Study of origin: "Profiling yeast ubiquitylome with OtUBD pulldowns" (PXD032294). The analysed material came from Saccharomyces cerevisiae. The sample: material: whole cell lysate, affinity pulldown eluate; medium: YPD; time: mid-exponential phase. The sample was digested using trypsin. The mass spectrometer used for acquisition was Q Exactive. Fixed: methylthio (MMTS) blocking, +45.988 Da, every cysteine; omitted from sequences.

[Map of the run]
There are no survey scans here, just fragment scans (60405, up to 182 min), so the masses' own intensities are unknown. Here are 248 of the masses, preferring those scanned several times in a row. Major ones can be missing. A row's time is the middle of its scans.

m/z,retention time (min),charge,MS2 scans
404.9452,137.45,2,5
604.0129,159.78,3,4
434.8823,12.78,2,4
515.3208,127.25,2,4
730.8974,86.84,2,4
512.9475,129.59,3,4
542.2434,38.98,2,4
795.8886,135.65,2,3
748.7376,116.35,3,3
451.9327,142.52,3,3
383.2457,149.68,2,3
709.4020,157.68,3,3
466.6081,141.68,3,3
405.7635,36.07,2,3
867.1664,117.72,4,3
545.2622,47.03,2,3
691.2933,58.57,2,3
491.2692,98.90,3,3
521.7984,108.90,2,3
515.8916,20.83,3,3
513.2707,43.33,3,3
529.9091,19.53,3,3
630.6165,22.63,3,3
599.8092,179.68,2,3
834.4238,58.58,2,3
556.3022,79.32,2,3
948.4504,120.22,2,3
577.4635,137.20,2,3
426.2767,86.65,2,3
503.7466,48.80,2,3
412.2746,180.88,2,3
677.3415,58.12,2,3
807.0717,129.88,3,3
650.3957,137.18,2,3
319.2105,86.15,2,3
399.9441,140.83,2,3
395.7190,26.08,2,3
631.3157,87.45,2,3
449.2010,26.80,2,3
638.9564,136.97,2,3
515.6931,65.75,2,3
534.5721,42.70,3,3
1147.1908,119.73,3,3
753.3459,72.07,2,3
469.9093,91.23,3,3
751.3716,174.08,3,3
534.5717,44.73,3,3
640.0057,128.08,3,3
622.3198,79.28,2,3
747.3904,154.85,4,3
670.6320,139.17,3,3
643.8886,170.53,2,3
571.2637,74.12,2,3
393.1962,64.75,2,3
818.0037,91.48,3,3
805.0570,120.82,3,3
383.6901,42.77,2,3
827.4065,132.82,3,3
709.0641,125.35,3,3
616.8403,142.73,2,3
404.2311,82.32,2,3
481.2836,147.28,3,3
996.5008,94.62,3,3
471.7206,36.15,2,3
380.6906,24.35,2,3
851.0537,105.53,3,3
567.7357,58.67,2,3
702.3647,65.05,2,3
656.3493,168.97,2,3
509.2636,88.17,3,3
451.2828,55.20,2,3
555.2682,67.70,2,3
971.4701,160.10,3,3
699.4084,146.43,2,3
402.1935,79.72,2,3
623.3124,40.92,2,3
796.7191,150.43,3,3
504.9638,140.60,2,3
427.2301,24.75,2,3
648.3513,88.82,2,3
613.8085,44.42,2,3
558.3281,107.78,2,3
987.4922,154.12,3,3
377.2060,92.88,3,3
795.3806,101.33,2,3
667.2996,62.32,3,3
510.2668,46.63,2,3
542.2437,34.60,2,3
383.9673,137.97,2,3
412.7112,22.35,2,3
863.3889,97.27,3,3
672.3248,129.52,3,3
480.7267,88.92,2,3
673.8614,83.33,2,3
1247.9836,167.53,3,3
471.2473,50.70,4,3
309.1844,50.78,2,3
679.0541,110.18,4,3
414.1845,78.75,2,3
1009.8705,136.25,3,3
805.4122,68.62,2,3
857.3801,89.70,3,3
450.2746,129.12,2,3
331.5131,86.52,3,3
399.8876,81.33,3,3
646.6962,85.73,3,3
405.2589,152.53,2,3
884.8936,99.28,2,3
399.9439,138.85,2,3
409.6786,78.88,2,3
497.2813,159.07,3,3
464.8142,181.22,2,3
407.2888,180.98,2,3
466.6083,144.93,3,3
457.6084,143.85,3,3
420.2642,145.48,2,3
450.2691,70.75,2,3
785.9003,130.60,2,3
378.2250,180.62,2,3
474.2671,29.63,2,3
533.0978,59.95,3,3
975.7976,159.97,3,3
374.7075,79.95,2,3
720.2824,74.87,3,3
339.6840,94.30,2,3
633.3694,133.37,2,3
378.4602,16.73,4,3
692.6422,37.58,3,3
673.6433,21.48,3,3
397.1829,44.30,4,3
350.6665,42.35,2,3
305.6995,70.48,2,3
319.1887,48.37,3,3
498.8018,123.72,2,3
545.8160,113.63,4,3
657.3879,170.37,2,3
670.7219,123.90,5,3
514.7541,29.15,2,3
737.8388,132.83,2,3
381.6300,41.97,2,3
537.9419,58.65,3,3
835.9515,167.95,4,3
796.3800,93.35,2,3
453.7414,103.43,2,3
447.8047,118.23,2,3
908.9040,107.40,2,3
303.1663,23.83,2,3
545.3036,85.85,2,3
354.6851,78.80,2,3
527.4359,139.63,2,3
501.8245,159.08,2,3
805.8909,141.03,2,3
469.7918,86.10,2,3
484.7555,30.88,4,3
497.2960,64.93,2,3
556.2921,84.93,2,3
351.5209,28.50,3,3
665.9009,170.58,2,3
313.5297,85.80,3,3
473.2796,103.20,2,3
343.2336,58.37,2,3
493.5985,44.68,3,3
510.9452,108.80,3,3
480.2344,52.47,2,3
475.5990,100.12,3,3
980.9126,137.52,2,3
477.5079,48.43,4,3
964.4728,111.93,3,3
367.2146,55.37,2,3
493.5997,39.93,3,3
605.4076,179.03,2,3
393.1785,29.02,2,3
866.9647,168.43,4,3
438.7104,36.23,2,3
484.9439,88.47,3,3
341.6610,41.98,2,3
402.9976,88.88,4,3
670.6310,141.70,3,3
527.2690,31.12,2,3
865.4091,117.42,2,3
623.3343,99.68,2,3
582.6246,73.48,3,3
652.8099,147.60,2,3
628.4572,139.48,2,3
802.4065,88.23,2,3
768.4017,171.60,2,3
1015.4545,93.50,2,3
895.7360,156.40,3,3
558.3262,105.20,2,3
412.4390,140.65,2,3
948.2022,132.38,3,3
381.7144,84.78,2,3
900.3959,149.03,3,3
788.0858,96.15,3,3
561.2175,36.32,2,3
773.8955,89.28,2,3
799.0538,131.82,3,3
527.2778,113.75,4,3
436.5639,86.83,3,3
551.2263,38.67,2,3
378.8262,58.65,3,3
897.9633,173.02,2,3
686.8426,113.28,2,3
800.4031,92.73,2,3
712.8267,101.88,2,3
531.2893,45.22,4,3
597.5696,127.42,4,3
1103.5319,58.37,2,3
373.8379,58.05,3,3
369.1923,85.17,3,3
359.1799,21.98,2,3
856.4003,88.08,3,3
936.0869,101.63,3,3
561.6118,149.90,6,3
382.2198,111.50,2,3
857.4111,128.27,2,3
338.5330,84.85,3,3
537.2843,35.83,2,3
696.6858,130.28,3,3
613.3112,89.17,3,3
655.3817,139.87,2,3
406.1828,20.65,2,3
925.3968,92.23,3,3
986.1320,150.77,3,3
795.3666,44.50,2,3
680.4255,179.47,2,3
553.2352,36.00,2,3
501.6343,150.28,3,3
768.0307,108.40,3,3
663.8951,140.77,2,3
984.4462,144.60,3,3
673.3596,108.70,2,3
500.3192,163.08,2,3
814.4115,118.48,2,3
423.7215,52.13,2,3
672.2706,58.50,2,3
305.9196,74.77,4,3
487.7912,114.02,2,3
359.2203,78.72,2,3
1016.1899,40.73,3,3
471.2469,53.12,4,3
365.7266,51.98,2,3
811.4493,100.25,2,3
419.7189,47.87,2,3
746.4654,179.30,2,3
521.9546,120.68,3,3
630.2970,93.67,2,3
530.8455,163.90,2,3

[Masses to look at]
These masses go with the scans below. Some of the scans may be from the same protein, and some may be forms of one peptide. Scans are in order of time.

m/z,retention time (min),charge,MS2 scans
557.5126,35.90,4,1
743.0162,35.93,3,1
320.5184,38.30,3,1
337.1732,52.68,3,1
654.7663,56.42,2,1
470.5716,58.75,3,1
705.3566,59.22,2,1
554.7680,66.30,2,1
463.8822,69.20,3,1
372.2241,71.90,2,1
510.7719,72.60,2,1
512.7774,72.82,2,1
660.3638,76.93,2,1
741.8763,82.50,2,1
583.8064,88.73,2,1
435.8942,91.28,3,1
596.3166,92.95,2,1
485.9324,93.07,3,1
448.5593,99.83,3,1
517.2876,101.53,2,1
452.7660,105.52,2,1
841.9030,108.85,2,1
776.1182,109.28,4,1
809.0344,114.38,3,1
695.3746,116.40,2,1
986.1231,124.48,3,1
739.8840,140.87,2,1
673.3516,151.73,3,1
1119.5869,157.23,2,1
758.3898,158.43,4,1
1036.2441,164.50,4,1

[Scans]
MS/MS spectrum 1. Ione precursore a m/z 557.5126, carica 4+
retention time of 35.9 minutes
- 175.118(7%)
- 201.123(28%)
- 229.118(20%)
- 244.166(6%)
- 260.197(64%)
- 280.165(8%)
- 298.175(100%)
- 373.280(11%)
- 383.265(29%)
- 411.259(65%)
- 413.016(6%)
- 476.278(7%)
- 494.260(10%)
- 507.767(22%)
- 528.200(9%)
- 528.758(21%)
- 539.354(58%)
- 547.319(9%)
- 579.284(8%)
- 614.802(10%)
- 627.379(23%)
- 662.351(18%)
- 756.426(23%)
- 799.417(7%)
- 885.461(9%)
Peptide: KEEQQNNQATAGEHDASITR - 90%
From: Serine/threonine-protein kinase YPK1 (YPK1, P12688)
Assigned peaks: y(1) (175.118) | y(4) (476.278) | y(10)(2+) (528.758) | y(5) (547.319) | y(11)(2+) (579.284) | y(12)(2+) (614.802) | y(6) (662.351) | y(7) (799.417)

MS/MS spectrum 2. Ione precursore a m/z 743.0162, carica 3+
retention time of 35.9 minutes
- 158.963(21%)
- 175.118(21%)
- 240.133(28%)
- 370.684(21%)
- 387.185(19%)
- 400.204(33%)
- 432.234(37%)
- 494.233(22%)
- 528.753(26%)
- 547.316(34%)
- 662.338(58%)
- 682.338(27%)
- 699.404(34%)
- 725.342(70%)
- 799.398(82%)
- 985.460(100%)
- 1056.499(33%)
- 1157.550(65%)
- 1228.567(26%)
Same neutral mass as scan 1, in a different charge state and at about the same time. Shared peaks include scan 1's y(1), y(5), y(6) and y(10)(2+).
Peptide: KEEQQNNQATAGEHDASITR - 90%
From: Serine/threonine-protein kinase YPK1 (YPK1, P12688)
Assigned peaks: y(1) (175.118) | b(2)-18 (240.133) | b(3) (387.185) | y(7)(2+) (400.204) | y(10)(2+) (528.753) | y(5) (547.316) | y(6) (662.338) | y(7) (799.398) | y(9) (985.460) | y(10) (1056.499) | y(11) (1157.550)

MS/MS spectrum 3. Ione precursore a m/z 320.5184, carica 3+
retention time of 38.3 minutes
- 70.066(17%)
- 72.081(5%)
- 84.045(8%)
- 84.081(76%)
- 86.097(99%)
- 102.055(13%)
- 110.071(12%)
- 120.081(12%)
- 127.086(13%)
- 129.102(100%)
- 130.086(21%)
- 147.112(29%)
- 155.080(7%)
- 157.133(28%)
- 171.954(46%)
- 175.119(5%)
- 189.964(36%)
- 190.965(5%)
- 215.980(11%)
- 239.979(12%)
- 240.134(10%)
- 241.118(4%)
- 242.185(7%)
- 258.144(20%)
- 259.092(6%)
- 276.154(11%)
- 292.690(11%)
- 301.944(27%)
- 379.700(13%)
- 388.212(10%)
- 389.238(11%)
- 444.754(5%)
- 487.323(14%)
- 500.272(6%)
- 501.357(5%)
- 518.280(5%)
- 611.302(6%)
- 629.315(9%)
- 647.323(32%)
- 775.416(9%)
Peptide: ALKEEIEK - 99%
From: E4 ubiquitin-protein ligase UFD2 (UFD2, P54860)
Assigned peaks: imm(E-18) (84.045) | imm(K-17) (84.081) | imm(L/I) (86.097) | imm(E) (102.055) | y(1)-18 (129.102) | y(1)-17 (130.086) | y(1) (147.112) | a(2) (157.133) | y(2)-18 (258.144) | y(2) (276.154) | y(6)-17(2+) (379.700) | y(6)(2+) (388.212) | y(3) (389.238) | y(7)(2+) (444.754) | y(4)-18 (500.272) | y(4) (518.280) | y(5)-18 (629.315) | y(5) (647.323) | y(6) (775.416)

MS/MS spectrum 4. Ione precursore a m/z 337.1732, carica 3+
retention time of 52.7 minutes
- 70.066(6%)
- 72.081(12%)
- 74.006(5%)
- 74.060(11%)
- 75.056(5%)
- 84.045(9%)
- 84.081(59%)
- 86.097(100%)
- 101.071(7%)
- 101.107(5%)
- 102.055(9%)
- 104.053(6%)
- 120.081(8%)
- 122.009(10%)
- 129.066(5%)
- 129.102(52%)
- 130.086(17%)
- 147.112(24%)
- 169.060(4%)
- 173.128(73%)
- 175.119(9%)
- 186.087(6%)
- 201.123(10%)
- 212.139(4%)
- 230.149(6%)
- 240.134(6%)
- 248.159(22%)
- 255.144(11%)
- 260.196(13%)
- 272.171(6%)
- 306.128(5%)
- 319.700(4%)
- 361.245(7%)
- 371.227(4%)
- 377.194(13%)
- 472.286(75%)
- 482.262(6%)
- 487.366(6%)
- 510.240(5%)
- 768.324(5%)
Peptide: LKEECLTK - 99%
From: Protein SEY1 (SEY1, Q99287)
Assigned peaks: y(1)(2+) (74.060) | imm(E-18) (84.045) | imm(K-17) (84.081) | imm(L/I) (86.097) | imm(K) (101.107) | imm(E) (102.055) | y(1)-18 (129.102) | y(1)-17 (130.086) | y(1) (147.112) | y(2)-18 (230.149) | y(2) (248.159) | y(3) (361.245) | b(3) (371.227) | b(4)-18 (482.262) | y(4) (510.240) | y(6) (768.324)

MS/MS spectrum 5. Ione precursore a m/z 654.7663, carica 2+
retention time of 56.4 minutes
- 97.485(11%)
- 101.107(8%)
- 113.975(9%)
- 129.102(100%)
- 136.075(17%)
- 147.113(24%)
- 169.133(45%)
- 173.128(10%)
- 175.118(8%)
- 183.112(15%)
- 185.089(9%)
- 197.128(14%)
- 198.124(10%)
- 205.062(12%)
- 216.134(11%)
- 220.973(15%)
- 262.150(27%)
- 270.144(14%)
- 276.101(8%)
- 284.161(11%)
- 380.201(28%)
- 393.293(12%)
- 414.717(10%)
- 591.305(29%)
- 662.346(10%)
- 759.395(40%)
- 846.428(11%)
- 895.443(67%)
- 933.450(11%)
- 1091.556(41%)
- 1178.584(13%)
Peptide: none found

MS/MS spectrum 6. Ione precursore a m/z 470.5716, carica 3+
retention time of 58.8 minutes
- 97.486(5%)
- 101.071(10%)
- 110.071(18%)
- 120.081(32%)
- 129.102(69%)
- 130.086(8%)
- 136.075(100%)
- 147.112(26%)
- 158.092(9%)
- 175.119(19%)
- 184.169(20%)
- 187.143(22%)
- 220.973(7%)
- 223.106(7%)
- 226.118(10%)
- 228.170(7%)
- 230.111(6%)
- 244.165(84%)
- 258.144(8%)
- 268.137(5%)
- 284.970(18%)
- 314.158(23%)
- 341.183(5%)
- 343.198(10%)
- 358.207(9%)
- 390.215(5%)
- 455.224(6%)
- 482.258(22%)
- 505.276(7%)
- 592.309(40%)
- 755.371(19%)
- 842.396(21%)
Peptide: VKDPQSYSFNPK - 99%
From: E4 ubiquitin-protein ligase UFD2 (UFD2, P54860)
Assigned peaks: imm(Q) (101.071) | imm(F) (120.081) | y(1)-18 (129.102) | y(1)-17 (130.086) | imm(Y) (136.075) | y(1) (147.112) | internal PQ (226.118) | b(2) (228.170) | y(2) (244.165) | y(3)-17 (341.183) | b(3) (343.198) | y(3) (358.207) | y(4) (505.276) | y(5) (592.309) | y(6) (755.371) | y(7) (842.396)

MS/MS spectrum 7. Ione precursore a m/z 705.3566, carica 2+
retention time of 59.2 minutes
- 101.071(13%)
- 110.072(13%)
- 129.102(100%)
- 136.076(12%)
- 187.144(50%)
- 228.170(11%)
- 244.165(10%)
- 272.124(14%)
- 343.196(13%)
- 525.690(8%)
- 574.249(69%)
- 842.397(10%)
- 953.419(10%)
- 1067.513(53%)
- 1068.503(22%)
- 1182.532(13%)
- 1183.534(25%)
The same neutral mass as scan 6, in a different charge state and at about the same time. Recurring here: that scan's b(2), b(3), y(2) and y(7).
Peptide: VKDPQSYSFNPK - 90%
From: E4 ubiquitin-protein ligase UFD2 (UFD2, P54860)
Assigned peaks: imm(Q) (101.071) | y(1)-18 (129.102) | imm(Y) (136.076) | b(2) (228.170) | y(2) (244.165) | b(3) (343.196) | y(7) (842.397) | y(8)-17 (953.419) | y(9) (1067.513) | y(10) (1182.532)

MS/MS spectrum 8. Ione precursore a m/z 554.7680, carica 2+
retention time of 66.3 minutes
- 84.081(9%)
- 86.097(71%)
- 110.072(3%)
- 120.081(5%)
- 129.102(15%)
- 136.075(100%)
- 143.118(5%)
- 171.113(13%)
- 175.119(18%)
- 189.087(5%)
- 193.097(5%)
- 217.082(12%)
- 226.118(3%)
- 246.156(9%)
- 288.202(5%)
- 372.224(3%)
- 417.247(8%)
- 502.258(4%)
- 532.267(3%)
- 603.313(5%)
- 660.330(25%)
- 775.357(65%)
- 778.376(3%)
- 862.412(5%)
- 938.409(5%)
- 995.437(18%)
Peptide: LGYN(+0.98)GADEIR - 99%
From: Serine/threonine-protein kinase YPK1 (YPK1, P12688)
Assigned peaks: imm(L/I) (86.097) | imm(Y) (136.075) | a(2) (143.118) | b(2) (171.113) | y(1) (175.119) | y(2) (288.202) | y(3) (417.247) | y(4) (532.267) | y(5) (603.313) | y(6) (660.330) | y(7) (775.357) | y(8) (938.409) | y(9) (995.437)

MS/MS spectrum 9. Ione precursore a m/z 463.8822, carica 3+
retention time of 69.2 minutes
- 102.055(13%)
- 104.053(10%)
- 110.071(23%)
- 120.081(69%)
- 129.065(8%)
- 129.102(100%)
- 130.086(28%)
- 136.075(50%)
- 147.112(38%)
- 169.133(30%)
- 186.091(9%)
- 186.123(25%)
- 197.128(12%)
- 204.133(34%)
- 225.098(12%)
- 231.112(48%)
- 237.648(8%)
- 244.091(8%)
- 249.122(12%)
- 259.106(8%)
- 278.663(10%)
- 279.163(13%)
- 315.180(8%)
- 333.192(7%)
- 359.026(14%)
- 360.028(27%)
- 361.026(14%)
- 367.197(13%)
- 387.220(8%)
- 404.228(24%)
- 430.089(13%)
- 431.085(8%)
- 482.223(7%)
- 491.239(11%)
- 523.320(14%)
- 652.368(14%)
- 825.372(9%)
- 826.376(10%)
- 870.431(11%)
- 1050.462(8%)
Peptide: EFNESMETFKK - 90%
From: Protein SEY1 (SEY1, Q99287)
Assigned peaks: a(1) (102.055) | imm(M) (104.053) | imm(F) (120.081) | y(1)-18 (129.102) | y(1)-17 (130.086) | y(1) (147.112) | a(2) (249.122) | b(2)-18 (259.106) | y(8)-18(2+) (491.239) | y(4) (523.320) | y(5) (652.368) | y(7) (870.431)

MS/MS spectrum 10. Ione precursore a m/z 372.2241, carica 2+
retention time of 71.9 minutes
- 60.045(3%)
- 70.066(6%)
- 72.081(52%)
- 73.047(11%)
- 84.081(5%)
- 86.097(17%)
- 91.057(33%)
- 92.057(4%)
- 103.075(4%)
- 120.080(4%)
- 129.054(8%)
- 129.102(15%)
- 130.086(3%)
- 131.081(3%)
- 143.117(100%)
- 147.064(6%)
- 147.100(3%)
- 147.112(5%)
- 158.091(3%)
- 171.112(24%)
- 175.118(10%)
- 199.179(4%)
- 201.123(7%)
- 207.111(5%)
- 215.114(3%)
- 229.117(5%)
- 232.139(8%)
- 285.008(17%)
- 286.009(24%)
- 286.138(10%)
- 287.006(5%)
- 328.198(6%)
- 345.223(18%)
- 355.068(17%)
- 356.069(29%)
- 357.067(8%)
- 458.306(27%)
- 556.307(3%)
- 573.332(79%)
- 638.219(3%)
Peptide: AVDILGR - 99%
From: E4 ubiquitin-protein ligase UFD2 (UFD2, P54860)
Assigned peaks: imm(V) (72.081) | imm(L/I) (86.097) | a(2) (143.117) | y(1)-17 (158.091) | b(2) (171.112) | y(1) (175.118) | internal DI-28 (201.123) | y(2)-17 (215.114) | internal DI (229.117) | y(2) (232.139) | b(3) (286.138) | y(3)-17 (328.198) | y(3) (345.223) | y(4) (458.306) | y(5)-17 (556.307) | y(5) (573.332)

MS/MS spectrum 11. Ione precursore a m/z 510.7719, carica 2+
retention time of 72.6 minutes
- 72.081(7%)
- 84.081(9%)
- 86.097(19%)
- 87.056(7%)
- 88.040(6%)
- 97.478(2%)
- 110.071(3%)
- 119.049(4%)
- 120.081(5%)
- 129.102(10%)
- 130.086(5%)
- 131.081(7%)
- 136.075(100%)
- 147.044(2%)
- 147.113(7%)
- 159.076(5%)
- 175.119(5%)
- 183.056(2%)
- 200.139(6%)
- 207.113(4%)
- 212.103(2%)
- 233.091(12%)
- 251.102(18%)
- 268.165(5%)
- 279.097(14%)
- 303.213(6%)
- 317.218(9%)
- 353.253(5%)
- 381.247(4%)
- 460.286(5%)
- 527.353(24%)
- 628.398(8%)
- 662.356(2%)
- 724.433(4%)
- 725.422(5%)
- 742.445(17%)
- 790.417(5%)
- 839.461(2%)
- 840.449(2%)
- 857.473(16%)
Peptide: YDNTPLGIK - 99%
From: Nuclear protein localization protein 4 (NPL4, P33755)
Assigned peaks: imm(K-17) (84.081) | imm(L/I) (86.097) | imm(N) (87.056) | imm(D) (88.040) | y(1)-18 (129.102) | y(1)-17 (130.086) | imm(Y) (136.075) | y(1) (147.113) | a(2) (251.102) | internal PLG (268.165) | b(2) (279.097) | y(3) (317.218) | internal PLGI (381.247) | y(5) (527.353) | y(6) (628.398) | y(7)-18 (724.433) | y(7)-17 (725.422) | y(7) (742.445) | y(8)-18 (839.461) | y(8)-17 (840.449) | y(8) (857.473)

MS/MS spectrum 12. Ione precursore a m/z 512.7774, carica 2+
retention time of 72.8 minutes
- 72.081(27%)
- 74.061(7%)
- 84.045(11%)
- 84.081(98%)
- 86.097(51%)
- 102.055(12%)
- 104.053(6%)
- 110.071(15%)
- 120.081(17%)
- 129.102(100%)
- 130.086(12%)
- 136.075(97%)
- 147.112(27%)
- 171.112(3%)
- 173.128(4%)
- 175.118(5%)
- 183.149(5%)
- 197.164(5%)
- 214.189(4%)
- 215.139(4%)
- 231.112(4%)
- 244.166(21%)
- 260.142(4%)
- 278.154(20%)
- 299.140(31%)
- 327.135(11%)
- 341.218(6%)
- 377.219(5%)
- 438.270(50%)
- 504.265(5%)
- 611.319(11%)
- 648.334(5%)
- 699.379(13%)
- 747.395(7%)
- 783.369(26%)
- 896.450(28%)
Peptide: KLGDSFVMK - 99%
From: Protein SEY1 (SEY1, Q99287)
Assigned peaks: imm(V) (72.081) | imm(K-17) (84.081) | imm(L/I) (86.097) | imm(M) (104.053) | imm(F) (120.081) | y(1)-18 (129.102) | y(1)-17 (130.086) | y(1) (147.112) | a(2) (214.189) | y(2)-18 (260.142) | y(2) (278.154) | y(3) (377.219) | parent-17(2+) (504.265) | y(5) (611.319) | b(6) (648.334) | b(7) (747.395) | y(7) (783.369) | y(8) (896.450)

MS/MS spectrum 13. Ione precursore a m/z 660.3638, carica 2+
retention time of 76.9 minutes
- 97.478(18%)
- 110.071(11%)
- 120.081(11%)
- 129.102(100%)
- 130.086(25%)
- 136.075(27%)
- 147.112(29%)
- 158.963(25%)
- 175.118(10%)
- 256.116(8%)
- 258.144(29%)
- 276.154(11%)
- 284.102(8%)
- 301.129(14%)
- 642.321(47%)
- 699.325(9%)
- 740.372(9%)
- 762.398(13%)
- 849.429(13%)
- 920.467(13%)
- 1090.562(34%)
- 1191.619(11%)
Peptide: KTGLASPEFIEK - 99%
From: E4 ubiquitin-protein ligase UFD2 (UFD2, P54860)
Assigned peaks: imm(F) (120.081) | y(1)-18 (129.102) | y(1)-17 (130.086) | y(1) (147.112) | y(2)-18 (258.144) | y(2) (276.154) | y(6) (762.398) | y(7) (849.429) | y(8) (920.467) | y(10) (1090.562) | y(11) (1191.619)

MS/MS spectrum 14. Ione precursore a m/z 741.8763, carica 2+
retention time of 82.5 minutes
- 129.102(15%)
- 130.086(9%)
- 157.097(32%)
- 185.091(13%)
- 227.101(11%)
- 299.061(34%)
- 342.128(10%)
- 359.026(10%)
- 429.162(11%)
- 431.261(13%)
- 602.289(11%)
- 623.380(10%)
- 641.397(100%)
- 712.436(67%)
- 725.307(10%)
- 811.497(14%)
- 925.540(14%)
Peptide: SPEDENVAPIGNLK - 99%
From: G2/mitotic-specific cyclin-3 (CLB3, P24870)
Assigned peaks: y(1)-18 (129.102) | y(1)-17 (130.086) | a(2) (157.097) | b(2) (185.091) | internal PE (227.101) | internal PED (342.128) | b(4) (429.162) | y(4) (431.261) | y(6) (641.397) | y(7) (712.436) | y(8) (811.497) | y(9) (925.540)

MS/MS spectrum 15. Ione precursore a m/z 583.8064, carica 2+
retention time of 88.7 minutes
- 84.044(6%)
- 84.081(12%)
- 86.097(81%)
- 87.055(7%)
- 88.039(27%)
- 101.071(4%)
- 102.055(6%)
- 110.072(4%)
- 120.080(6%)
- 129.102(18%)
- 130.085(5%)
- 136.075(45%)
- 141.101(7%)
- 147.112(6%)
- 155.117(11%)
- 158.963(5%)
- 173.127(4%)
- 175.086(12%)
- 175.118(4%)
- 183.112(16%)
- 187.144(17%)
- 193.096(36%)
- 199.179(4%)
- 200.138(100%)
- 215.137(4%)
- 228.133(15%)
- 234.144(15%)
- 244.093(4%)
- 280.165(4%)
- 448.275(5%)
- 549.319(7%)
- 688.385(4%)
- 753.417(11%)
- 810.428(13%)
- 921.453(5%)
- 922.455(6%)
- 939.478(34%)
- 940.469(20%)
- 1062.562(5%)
Peptide: NIENFTTLSK - 99%
From: Protein virilizer (VIR1, P53185)
Assigned peaks: imm(E-18) (84.044) | imm(K-17) (84.081) | imm(L/I) (86.097) | a(1) (87.055) | imm(E) (102.055) | imm(F) (120.080) | y(1)-18 (129.102) | y(1)-17 (130.085) | y(1) (147.112) | internal TL-28 (187.144) | a(2) (200.138) | internal TL (215.137) | b(2) (228.133) | y(2) (234.144) | internal EN (244.093) | y(4) (448.275) | y(5) (549.319) | y(7) (810.428) | y(8)-18 (921.453) | y(8)-17 (922.455) | y(8) (939.478)

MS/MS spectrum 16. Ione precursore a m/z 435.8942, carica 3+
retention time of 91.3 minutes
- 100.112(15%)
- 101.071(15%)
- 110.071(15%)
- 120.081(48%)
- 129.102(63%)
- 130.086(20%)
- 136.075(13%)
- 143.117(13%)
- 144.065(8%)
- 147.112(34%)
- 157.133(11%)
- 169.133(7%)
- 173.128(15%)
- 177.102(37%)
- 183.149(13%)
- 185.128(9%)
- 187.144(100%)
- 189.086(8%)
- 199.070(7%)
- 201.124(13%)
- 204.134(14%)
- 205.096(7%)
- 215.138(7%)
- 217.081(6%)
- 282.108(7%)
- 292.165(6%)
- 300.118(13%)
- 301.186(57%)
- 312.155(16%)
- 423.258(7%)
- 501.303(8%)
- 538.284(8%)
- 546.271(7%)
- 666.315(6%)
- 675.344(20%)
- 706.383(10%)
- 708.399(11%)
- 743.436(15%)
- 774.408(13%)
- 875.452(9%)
Peptide: TLDTTVHDYLK - 99%
From: Protein SEY1 (SEY1, Q99287)
Assigned peaks: imm(H) (110.071) | y(1)-18 (129.102) | y(1)-17 (130.086) | imm(Y) (136.075) | y(1) (147.112) | a(2) (187.144) | b(2) (215.138) | b(3)-18 (312.155) | y(3) (423.258) | y(4) (538.284) | y(9)(2+) (546.271) | y(5) (675.344) | y(6) (774.408) | y(7) (875.452)

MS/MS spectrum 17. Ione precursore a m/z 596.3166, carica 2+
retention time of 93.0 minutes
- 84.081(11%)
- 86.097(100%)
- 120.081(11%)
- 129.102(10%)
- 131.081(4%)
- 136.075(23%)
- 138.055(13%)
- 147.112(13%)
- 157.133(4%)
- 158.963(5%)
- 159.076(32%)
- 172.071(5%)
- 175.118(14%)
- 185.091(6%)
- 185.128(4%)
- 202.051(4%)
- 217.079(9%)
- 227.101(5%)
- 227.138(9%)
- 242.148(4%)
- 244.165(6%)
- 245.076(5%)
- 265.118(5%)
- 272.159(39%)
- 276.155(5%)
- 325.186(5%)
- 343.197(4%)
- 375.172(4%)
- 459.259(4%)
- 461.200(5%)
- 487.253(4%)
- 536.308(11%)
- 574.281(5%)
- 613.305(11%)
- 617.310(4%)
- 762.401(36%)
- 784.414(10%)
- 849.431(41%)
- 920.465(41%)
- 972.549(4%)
Against scan 13, this peptide measures about 128.09 Da lighter. Recurring here: that scan's y(1), y(2), y(6), y(7) and y(8).
Peptide: TGLASPEFIEK - 99%
From: E4 ubiquitin-protein ligase UFD2 (UFD2, P54860)
Assigned peaks: imm(K-17) (84.081) | imm(L/I) (86.097) | imm(F) (120.081) | y(1)-18 (129.102) | a(2) (131.081) | y(1) (147.112) | internal LA-28 (157.133) | b(2) (159.076) | internal SP (185.091) | internal LA (185.128) | internal PE (227.101) | internal GLA (242.148) | a(3) (244.165) | b(3) (272.159) | y(2) (276.155) | b(4)-18 (325.186) | b(4) (343.197) | internal SPEF (461.200) | internal PEFI (487.253) | y(4) (536.308) | y(6) (762.401) | y(7) (849.431) | y(8) (920.465)

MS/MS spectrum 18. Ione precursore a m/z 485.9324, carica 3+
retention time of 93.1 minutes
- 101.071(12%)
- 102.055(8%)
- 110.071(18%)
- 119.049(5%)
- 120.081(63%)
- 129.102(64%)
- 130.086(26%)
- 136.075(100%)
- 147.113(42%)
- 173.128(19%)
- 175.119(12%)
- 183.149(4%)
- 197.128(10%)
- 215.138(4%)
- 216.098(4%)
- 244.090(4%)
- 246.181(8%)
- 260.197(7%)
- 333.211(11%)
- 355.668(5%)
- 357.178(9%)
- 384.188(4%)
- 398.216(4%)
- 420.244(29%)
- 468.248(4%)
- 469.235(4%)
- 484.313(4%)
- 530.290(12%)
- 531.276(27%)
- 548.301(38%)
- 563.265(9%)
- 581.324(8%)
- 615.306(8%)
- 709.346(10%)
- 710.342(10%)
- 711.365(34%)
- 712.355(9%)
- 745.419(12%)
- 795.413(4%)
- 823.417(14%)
Peptide: LKIENFYQSSVK - 99%
From: Serine/threonine-protein kinase CBK1 (CBK1, P53894)
Assigned peaks: imm(Q) (101.071) | imm(E) (102.055) | imm(F) (120.081) | y(1)-18 (129.102) | y(1)-17 (130.086) | imm(Y) (136.075) | y(1) (147.113) | internal QS (216.098) | internal EN (244.090) | y(2) (246.181) | y(3) (333.211) | internal IEN (357.178) | y(4) (420.244) | b(4) (484.313) | y(5)-18 (530.290) | y(5)-17 (531.276) | y(5) (548.301) | b(5)-17 (581.324) | y(6) (711.365) | b(6) (745.419)

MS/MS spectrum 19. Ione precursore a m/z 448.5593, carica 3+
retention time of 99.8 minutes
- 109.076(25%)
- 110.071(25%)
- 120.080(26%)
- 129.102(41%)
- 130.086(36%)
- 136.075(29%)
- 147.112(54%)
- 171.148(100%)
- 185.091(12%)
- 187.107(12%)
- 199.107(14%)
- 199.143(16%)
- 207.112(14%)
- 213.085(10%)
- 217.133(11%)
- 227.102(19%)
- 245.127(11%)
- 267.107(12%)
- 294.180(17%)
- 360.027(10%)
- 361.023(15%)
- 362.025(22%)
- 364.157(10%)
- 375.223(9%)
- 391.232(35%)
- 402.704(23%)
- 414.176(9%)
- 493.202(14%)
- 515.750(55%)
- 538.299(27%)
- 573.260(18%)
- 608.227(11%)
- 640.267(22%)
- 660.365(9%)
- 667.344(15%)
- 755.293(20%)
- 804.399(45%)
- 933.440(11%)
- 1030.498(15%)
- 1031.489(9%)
Peptide: VVDPEHEFPFK - 99%
From: E4 ubiquitin-protein ligase UFD2 (UFD2, P54860)
Assigned peaks: imm(H) (110.071) | imm(F) (120.080) | y(1)-18 (129.102) | y(1)-17 (130.086) | y(1) (147.112) | a(2) (171.148) | internal DP-28 (185.091) | internal PE-28 (199.107) | b(2) (199.143) | internal DP (213.085) | internal FP-28 (217.133) | internal PE (227.102) | internal FP (245.127) | internal EH (267.107) | y(2) (294.180) | internal PEH (364.157) | y(3) (391.232) | y(6)(2+) (402.704) | internal HEF (414.176) | internal PEHE (493.202) | y(8)(2+) (515.750) | y(4) (538.299) | y(9)(2+) (573.260) | internal PEHEF (640.267) | y(5) (667.344) | y(6) (804.399) | y(7) (933.440) | y(8) (1030.498)

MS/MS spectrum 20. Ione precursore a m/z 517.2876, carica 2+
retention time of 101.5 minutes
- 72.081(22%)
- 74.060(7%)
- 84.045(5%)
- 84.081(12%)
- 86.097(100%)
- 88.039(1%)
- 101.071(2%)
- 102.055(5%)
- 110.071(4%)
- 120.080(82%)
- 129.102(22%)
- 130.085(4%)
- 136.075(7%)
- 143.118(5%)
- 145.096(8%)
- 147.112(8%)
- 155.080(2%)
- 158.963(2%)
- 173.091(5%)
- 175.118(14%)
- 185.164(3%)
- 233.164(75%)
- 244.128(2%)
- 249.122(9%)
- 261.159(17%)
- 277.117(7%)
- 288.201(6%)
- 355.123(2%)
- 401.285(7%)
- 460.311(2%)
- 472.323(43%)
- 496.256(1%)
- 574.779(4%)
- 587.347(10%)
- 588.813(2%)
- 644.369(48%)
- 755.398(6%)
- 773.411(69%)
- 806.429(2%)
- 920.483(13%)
Peptide: IFEQGQALK - 75%
From: COP9 signalosome complex subunit 10 (RRI2, Q12348), if the peptide is right
Assigned peaks: imm(E-18) (84.045) | imm(K-17) (84.081) | imm(L/I) (86.097) | imm(Q) (101.071) | imm(E) (102.055) | imm(F) (120.080) | y(1)-18 (129.102) | y(1)-17 (130.085) | y(1) (147.112) | a(2) (233.164) | internal FE-28 (249.122) | b(2) (261.159) | internal FE (277.117) | y(6) (644.369) | y(7)-18 (755.398) | y(7) (773.411) | y(8) (920.483)

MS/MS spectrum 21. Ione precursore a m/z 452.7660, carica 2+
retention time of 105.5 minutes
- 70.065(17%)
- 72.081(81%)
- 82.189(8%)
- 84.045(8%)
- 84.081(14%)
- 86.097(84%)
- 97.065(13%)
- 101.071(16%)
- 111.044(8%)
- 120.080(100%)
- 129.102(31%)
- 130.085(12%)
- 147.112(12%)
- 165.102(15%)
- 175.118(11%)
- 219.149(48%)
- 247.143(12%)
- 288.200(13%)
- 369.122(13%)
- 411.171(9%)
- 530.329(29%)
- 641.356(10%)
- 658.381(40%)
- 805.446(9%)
Peptide: VFQIELR - 99%
From: CTD kinase subunit beta (CTK2, P46962)
Assigned peaks: imm(V) (72.081) | imm(E-18) (84.045) | imm(L/I) (86.097) | imm(Q) (101.071) | imm(F) (120.080) | y(1) (175.118) | a(2) (219.149) | b(2) (247.143) | y(2) (288.200) | y(4) (530.329) | y(5)-17 (641.356) | y(5) (658.381) | y(6) (805.446)

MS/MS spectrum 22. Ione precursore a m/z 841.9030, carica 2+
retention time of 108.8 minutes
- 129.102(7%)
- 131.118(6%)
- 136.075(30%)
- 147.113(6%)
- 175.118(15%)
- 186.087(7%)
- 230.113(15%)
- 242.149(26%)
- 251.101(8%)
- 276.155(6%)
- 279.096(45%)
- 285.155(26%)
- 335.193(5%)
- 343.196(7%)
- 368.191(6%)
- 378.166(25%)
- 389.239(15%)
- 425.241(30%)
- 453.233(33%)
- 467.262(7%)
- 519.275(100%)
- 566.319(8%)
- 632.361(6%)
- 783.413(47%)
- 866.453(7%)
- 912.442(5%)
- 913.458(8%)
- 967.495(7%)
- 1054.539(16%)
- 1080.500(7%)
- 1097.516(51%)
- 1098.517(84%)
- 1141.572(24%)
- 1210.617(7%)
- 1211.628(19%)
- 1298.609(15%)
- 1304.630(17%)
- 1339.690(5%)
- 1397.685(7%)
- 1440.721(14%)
Peptide: YDVYSSTSFIPSTSK at M+1 - 99%
From: Protein virilizer (VIR1, P53185)
Assigned peaks: y(1)-18 (129.102) | imm(Y) (136.075) | y(1) (147.113) | a(2) (251.101) | b(2) (279.096) | y(3) (335.193) | b(3) (378.166) | y(5) (519.275) | y(6) (632.361) | y(8) (866.453) | y(9) (967.495) | y(10) (1054.539) | y(11) (1141.572) | y(12) (1304.630)

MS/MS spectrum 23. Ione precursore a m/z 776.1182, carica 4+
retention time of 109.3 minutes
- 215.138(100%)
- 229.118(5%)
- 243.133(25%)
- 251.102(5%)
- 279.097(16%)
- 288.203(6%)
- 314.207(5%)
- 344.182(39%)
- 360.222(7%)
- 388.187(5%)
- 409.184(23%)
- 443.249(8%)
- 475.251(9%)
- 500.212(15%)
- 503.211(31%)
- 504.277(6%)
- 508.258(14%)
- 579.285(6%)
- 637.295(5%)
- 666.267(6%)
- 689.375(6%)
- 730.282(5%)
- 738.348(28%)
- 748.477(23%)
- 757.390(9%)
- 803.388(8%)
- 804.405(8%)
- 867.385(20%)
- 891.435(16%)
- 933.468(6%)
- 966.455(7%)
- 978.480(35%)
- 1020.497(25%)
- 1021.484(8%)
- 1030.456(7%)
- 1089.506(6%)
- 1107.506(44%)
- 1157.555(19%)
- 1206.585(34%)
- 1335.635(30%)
Peptide: EIISGTSETHSSNNPFEIHSSNIDSELR at M+1 - 85%
From: Inorganic phosphate transporter PHO87 (PHO87, P25360)
Assigned peaks: a(2) (215.138) | b(2) (243.133) | y(2) (288.203) | internal IIS (314.207) | b(4) (443.249) | y(4) (504.277) | y(10)(2+) (579.285) | y(8) (933.468) | y(9) (1020.497) | y(10) (1157.555)

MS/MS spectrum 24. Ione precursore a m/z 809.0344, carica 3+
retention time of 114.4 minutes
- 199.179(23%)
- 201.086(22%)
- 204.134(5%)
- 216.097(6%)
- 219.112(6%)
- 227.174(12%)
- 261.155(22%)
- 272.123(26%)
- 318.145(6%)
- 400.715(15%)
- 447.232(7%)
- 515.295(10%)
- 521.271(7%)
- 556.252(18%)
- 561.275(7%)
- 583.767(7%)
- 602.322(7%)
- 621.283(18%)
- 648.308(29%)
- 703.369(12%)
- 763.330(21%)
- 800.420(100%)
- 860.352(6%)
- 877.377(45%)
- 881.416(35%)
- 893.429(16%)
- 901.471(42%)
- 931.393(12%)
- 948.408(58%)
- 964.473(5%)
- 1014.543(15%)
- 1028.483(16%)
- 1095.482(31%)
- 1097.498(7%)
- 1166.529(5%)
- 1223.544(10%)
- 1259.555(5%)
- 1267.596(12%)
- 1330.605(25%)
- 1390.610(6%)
Peptide: M(+15.99)GLTHPEVFSSGAFANDSNWNK - 99%
From: Importin subunit beta-2 (KAP104, P38217)
Assigned peaks: internal SGA (216.097) | internal AF (219.112) | y(2) (261.155) | b(3) (318.145) | y(3) (447.232) | b(5) (556.252) | y(4) (561.275) | y(10)(2+) (583.767) | b(12)-18(2+) (621.283) | y(5) (648.308) | y(6) (763.330) | y(7)-17 (860.352) | y(7) (877.377) | b(8) (881.416) | y(8)-17 (931.393) | y(8) (948.408) | b(9) (1028.483) | y(9) (1095.482) | b(10)-18 (1097.498) | y(10) (1166.529) | y(11) (1223.544) | b(12) (1259.555) | b(13) (1330.605)

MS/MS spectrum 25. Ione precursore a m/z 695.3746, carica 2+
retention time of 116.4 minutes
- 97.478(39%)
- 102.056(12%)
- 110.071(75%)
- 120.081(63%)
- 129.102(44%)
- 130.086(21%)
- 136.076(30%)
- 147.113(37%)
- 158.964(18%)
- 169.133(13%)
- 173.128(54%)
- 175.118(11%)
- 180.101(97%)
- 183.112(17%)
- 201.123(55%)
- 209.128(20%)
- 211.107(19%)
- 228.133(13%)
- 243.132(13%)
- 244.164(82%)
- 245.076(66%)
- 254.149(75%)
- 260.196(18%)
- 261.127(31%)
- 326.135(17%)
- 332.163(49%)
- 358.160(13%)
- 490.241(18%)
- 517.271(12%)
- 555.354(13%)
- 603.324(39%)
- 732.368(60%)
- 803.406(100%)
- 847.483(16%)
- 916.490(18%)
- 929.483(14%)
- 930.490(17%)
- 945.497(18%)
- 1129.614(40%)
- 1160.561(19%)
Peptide: IM(+15.99)ALFENPTIPK - 99%
From: Protein THP3 (THP3, Q12049)
Assigned peaks: imm(E) (102.056) | imm(F) (120.081) | y(1)-18 (129.102) | y(1)-17 (130.086) | y(1) (147.113) | y(2) (244.164) | b(2) (261.127) | b(3) (332.163) | y(5) (555.354) | y(8) (945.497) | y(10) (1129.614)

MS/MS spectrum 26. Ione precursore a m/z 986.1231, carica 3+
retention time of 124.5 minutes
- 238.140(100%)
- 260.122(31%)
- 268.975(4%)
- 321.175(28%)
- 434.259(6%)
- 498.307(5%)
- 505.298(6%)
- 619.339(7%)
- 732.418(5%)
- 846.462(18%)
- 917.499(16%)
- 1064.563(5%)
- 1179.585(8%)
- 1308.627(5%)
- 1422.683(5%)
Peptide: FSQGPSATTNSNDNLNEDFANLNAISSK - 90%
From: Protein THP3 (THP3, Q12049)
Assigned peaks: internal SAT (260.122) | y(3) (321.175) | y(4) (434.259) | y(5) (505.298) | y(6) (619.339) | y(7) (732.418) | y(8) (846.462) | y(9) (917.499) | y(10) (1064.563) | y(11) (1179.585) | y(12) (1308.627) | y(13) (1422.683)

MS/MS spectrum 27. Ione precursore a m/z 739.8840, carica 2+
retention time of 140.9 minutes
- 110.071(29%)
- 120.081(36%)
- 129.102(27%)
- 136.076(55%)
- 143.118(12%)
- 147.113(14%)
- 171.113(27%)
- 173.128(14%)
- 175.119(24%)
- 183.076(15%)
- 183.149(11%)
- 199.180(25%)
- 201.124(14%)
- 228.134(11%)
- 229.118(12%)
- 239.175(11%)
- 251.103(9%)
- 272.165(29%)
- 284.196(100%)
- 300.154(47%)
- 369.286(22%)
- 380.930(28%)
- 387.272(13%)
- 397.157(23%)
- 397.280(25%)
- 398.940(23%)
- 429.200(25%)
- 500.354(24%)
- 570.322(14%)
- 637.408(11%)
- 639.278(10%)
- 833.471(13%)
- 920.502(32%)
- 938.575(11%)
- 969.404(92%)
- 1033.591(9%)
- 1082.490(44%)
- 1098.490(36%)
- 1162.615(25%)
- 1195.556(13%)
Peptide: LGLLISNEEITCK - 99%
From: Protein SEY1 (SEY1, Q99287)
Assigned peaks: y(1)-18 (129.102) | a(2) (143.118) | y(1) (147.113) | b(2) (171.113) | b(3) (284.196) | a(4) (369.286) | y(3) (397.157) | b(4) (397.280) | y(5) (639.278) | y(8) (969.404) | y(9) (1082.490) | y(10) (1195.556)

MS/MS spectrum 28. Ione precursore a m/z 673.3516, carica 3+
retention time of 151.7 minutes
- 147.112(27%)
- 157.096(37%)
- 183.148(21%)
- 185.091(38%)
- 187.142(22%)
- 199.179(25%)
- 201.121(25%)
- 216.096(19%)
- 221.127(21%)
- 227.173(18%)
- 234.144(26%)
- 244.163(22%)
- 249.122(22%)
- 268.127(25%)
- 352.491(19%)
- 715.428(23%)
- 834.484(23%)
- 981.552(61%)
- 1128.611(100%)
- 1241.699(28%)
Peptide: PSTFESQLFFSRPFLSK - 90%
From: CTD kinase subunit beta (CTK2, P46962)
Assigned peaks: y(1) (147.112) | a(2) (157.096) | b(2) (185.091) | internal LS (201.121) | internal SQ (216.096) | internal TF-28 (221.127) | y(2) (234.144) | internal TF (249.122) | b(3)-18 (268.127) | y(7) (834.484) | y(8) (981.552) | y(9) (1128.611) | y(10) (1241.699)

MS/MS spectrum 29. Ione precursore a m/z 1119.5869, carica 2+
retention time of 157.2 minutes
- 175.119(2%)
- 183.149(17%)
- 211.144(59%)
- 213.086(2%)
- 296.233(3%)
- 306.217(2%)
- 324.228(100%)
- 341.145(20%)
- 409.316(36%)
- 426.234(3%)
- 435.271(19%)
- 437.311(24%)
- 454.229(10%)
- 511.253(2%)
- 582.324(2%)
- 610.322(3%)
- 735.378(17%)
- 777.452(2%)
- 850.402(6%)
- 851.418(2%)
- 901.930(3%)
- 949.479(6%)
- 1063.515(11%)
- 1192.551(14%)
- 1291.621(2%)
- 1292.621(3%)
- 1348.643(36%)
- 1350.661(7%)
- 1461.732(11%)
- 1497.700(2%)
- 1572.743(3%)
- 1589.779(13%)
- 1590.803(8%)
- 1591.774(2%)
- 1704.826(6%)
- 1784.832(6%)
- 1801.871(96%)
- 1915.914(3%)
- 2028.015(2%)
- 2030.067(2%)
Peptide: LPLIPDQIGVENVDNADFLR - 99%
From: E4 ubiquitin-protein ligase UFD2 (UFD2, P54860)
Assigned peaks: y(1) (175.119) | a(2) (183.149) | b(2) (211.144) | internal PD (213.086) | a(3) (296.233) | b(3)-18 (306.217) | b(3) (324.228) | internal PDQ (341.145) | a(4) (409.316) | y(3) (435.271) | b(4) (437.311) | internal IPDQ (454.229) | internal PDQIG (511.253) | internal PDQIGV (610.322) | y(6) (735.378) | b(7) (777.452) | y(7) (850.402) | y(8) (949.479) | y(9) (1063.515) | y(10) (1192.551) | y(11) (1291.621) | y(11) isotope (1292.621) | y(12) (1348.643) | y(13) (1461.732) | y(14)-17 (1572.743) | y(14) (1589.779) | y(15) (1704.826) | y(16)-17 (1784.832) | y(16) (1801.871) | y(18) (2028.015)

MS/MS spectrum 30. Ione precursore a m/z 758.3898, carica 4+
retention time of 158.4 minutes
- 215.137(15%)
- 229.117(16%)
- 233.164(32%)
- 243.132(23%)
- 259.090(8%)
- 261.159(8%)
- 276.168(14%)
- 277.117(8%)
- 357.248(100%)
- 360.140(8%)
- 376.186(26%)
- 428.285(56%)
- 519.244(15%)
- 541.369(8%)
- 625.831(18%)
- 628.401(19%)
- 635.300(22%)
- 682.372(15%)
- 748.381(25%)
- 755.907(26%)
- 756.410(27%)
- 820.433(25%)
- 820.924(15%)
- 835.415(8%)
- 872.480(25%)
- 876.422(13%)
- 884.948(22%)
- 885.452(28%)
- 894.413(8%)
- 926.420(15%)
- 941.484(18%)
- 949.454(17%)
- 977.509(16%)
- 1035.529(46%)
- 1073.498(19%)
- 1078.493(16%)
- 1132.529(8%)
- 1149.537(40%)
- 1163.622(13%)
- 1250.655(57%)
Peptide: FKTEEISNEALEEFISKYDESIAPLK - 90%
From: Protein SEY1 (SEY1, Q99287)
Assigned peaks: internal EI-28 (215.137) | internal FI-28 (233.164) | internal EI (243.132) | internal EE (259.090) | internal FI (261.159) | b(2) (276.168) | internal EF (277.117) | y(3) (357.248) | internal TEE (360.140) | y(4) (428.285) | internal LEEF (519.244) | y(5) (541.369) | y(11)(2+) (625.831) | y(6) (628.401) | b(5) (635.300) | y(12)(2+) (682.372) | b(6) (748.381) | y(13)(2+) (755.907) | y(13)(2+) isotope (756.410) | y(14)(2+) (820.433) | b(7) (835.415) | y(15)(2+) (884.948) | y(15)(2+) isotope (885.452) | y(16)(2+) (941.484) | b(8) (949.454) | y(9) (1035.529) | b(9) (1078.493) | b(10) (1149.537) | y(10) (1163.622) | y(11) (1250.655)

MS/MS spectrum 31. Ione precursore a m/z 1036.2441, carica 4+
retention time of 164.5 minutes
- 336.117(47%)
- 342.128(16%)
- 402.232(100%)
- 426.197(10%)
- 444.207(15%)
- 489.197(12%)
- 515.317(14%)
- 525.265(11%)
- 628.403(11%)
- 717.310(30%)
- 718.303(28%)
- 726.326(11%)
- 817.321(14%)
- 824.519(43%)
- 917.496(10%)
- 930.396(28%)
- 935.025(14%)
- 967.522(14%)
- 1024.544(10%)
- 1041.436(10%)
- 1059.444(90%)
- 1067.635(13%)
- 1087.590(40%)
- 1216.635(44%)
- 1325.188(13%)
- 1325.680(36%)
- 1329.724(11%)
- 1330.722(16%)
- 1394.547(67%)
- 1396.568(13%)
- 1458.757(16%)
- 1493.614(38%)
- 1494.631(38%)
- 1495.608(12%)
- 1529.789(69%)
Peptide: KADEEEDLEYGDVPDEFLDPLM(+15.99)YTIMKDPVILPASK - 50%; KADEEEDLEYGDVPDEFLDPLMYTIM(+15.99)KDPVILPASK - 40%
The doubt is over which residue is modified.
From: E4 ubiquitin-protein ligase UFD2 (UFD2, P54860)
Assigned peaks (best match): internal YGD (336.117) | internal PDE (342.128) | y(4) (402.232) | b(4)-18 (426.197) | b(4) (444.207) | internal PDEF (489.197) | y(5) (515.317) | y(6) (628.403) | internal PDEFLD (717.310) | b(7) (817.321) | y(8) (824.519) | b(8) (930.396) | y(18)(2+) (1024.544) | b(9)-18 (1041.436) | b(9) (1059.444) | y(10) (1067.635) | y(23)(2+) (1325.188) | y(23)(2+) isotope (1325.680) | b(12) (1394.547) | b(13) (1493.614)

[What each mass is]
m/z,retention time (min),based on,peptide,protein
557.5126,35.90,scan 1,KEEQQNNQATAGEHDASITR,YPK1
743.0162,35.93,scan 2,KEEQQNNQATAGEHDASITR,YPK1
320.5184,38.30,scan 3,ALKEEIEK,UFD2
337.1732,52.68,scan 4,LKEECLTK,SEY1
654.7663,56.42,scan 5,no label,-
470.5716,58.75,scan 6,VKDPQSYSFNPK,UFD2
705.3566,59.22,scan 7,VKDPQSYSFNPK,UFD2
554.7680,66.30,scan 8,LGYN(+0.98)GADEIR,YPK1
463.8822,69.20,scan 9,EFNESMETFKK,SEY1
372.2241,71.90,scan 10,AVDILGR,UFD2
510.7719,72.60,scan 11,YDNTPLGIK,NPL4
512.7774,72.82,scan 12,KLGDSFVMK,SEY1
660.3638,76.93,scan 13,KTGLASPEFIEK,UFD2
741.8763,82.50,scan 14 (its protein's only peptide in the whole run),SPEDENVAPIGNLK,CLB3 (rests on one peptide)
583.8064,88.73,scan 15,NIENFTTLSK,VIR1
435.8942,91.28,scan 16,TLDTTVHDYLK,SEY1
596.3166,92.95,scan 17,TGLASPEFIEK,UFD2
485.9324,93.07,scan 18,LKIENFYQSSVK,CBK1
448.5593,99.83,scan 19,VVDPEHEFPFK,UFD2
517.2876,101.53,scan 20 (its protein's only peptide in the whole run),IFEQGQALK (uncertain),"RRI2, if the peptide is right (rests on one peptide)"
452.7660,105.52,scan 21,VFQIELR,CTK2
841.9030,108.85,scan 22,YDVYSSTSFIPSTSK at M+1,VIR1
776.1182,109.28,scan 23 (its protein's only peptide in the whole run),EIISGTSETHSSNNPFEIHSSNIDSELR at M+1,PHO87 (rests on one peptide)
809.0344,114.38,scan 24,M(+15.99)GLTHPEVFSSGAFANDSNWNK,KAP104
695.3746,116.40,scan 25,IM(+15.99)ALFENPTIPK,THP3
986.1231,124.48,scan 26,FSQGPSATTNSNDNLNEDFANLNAISSK,THP3
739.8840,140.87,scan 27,LGLLISNEEITCK,SEY1
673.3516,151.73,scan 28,PSTFESQLFFSRPFLSK,CTK2
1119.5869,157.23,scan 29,LPLIPDQIGVENVDNADFLR,UFD2
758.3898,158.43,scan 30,FKTEEISNEALEEFISKYDESIAPLK,SEY1
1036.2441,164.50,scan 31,KADEEEDLEYGDVPDEFLDPLM(+15.99)YTIMKDPVILPASK (site uncertain),UFD2

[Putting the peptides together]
- Scans 1, 2 and 8: 2 peptides of Serine/threonine-protein kinase YPK1 (YPK1, P12688). These scans cover residues 30-49 and 588-597 of its 680 residues.
- Scans 3, 6, 7, 10, 13, 17, 19, 29 and 31: 8 peptides of E4 ubiquitin-protein ligase UFD2 (UFD2, P54860). These scans cover residues 413-420, 483-493, 497-516, 789-800, 838-856 and 869-904 of its 961 residues.
- Scans 4, 9, 12, 16, 27 and 30: 6 peptides of Protein SEY1 (SEY1, Q99287). These scans cover residues 244-252, 301-326, 339-346, 421-444 and 542-552 of its 776 residues.
- Scans 15 and 22: 2 peptides of Protein virilizer (VIR1, P53185). These scans cover residues 725-749 of its 909 residues.
- Scans 21 and 28: 2 peptides of CTD kinase subunit beta (CTK2, P46962). These scans cover residues 2-18 and 130-136 of its 323 residues.
- Scans 25 and 26: 2 peptides of Protein THP3 (THP3, Q12049). These scans cover residues 152-179 and 287-298 of its 470 residues.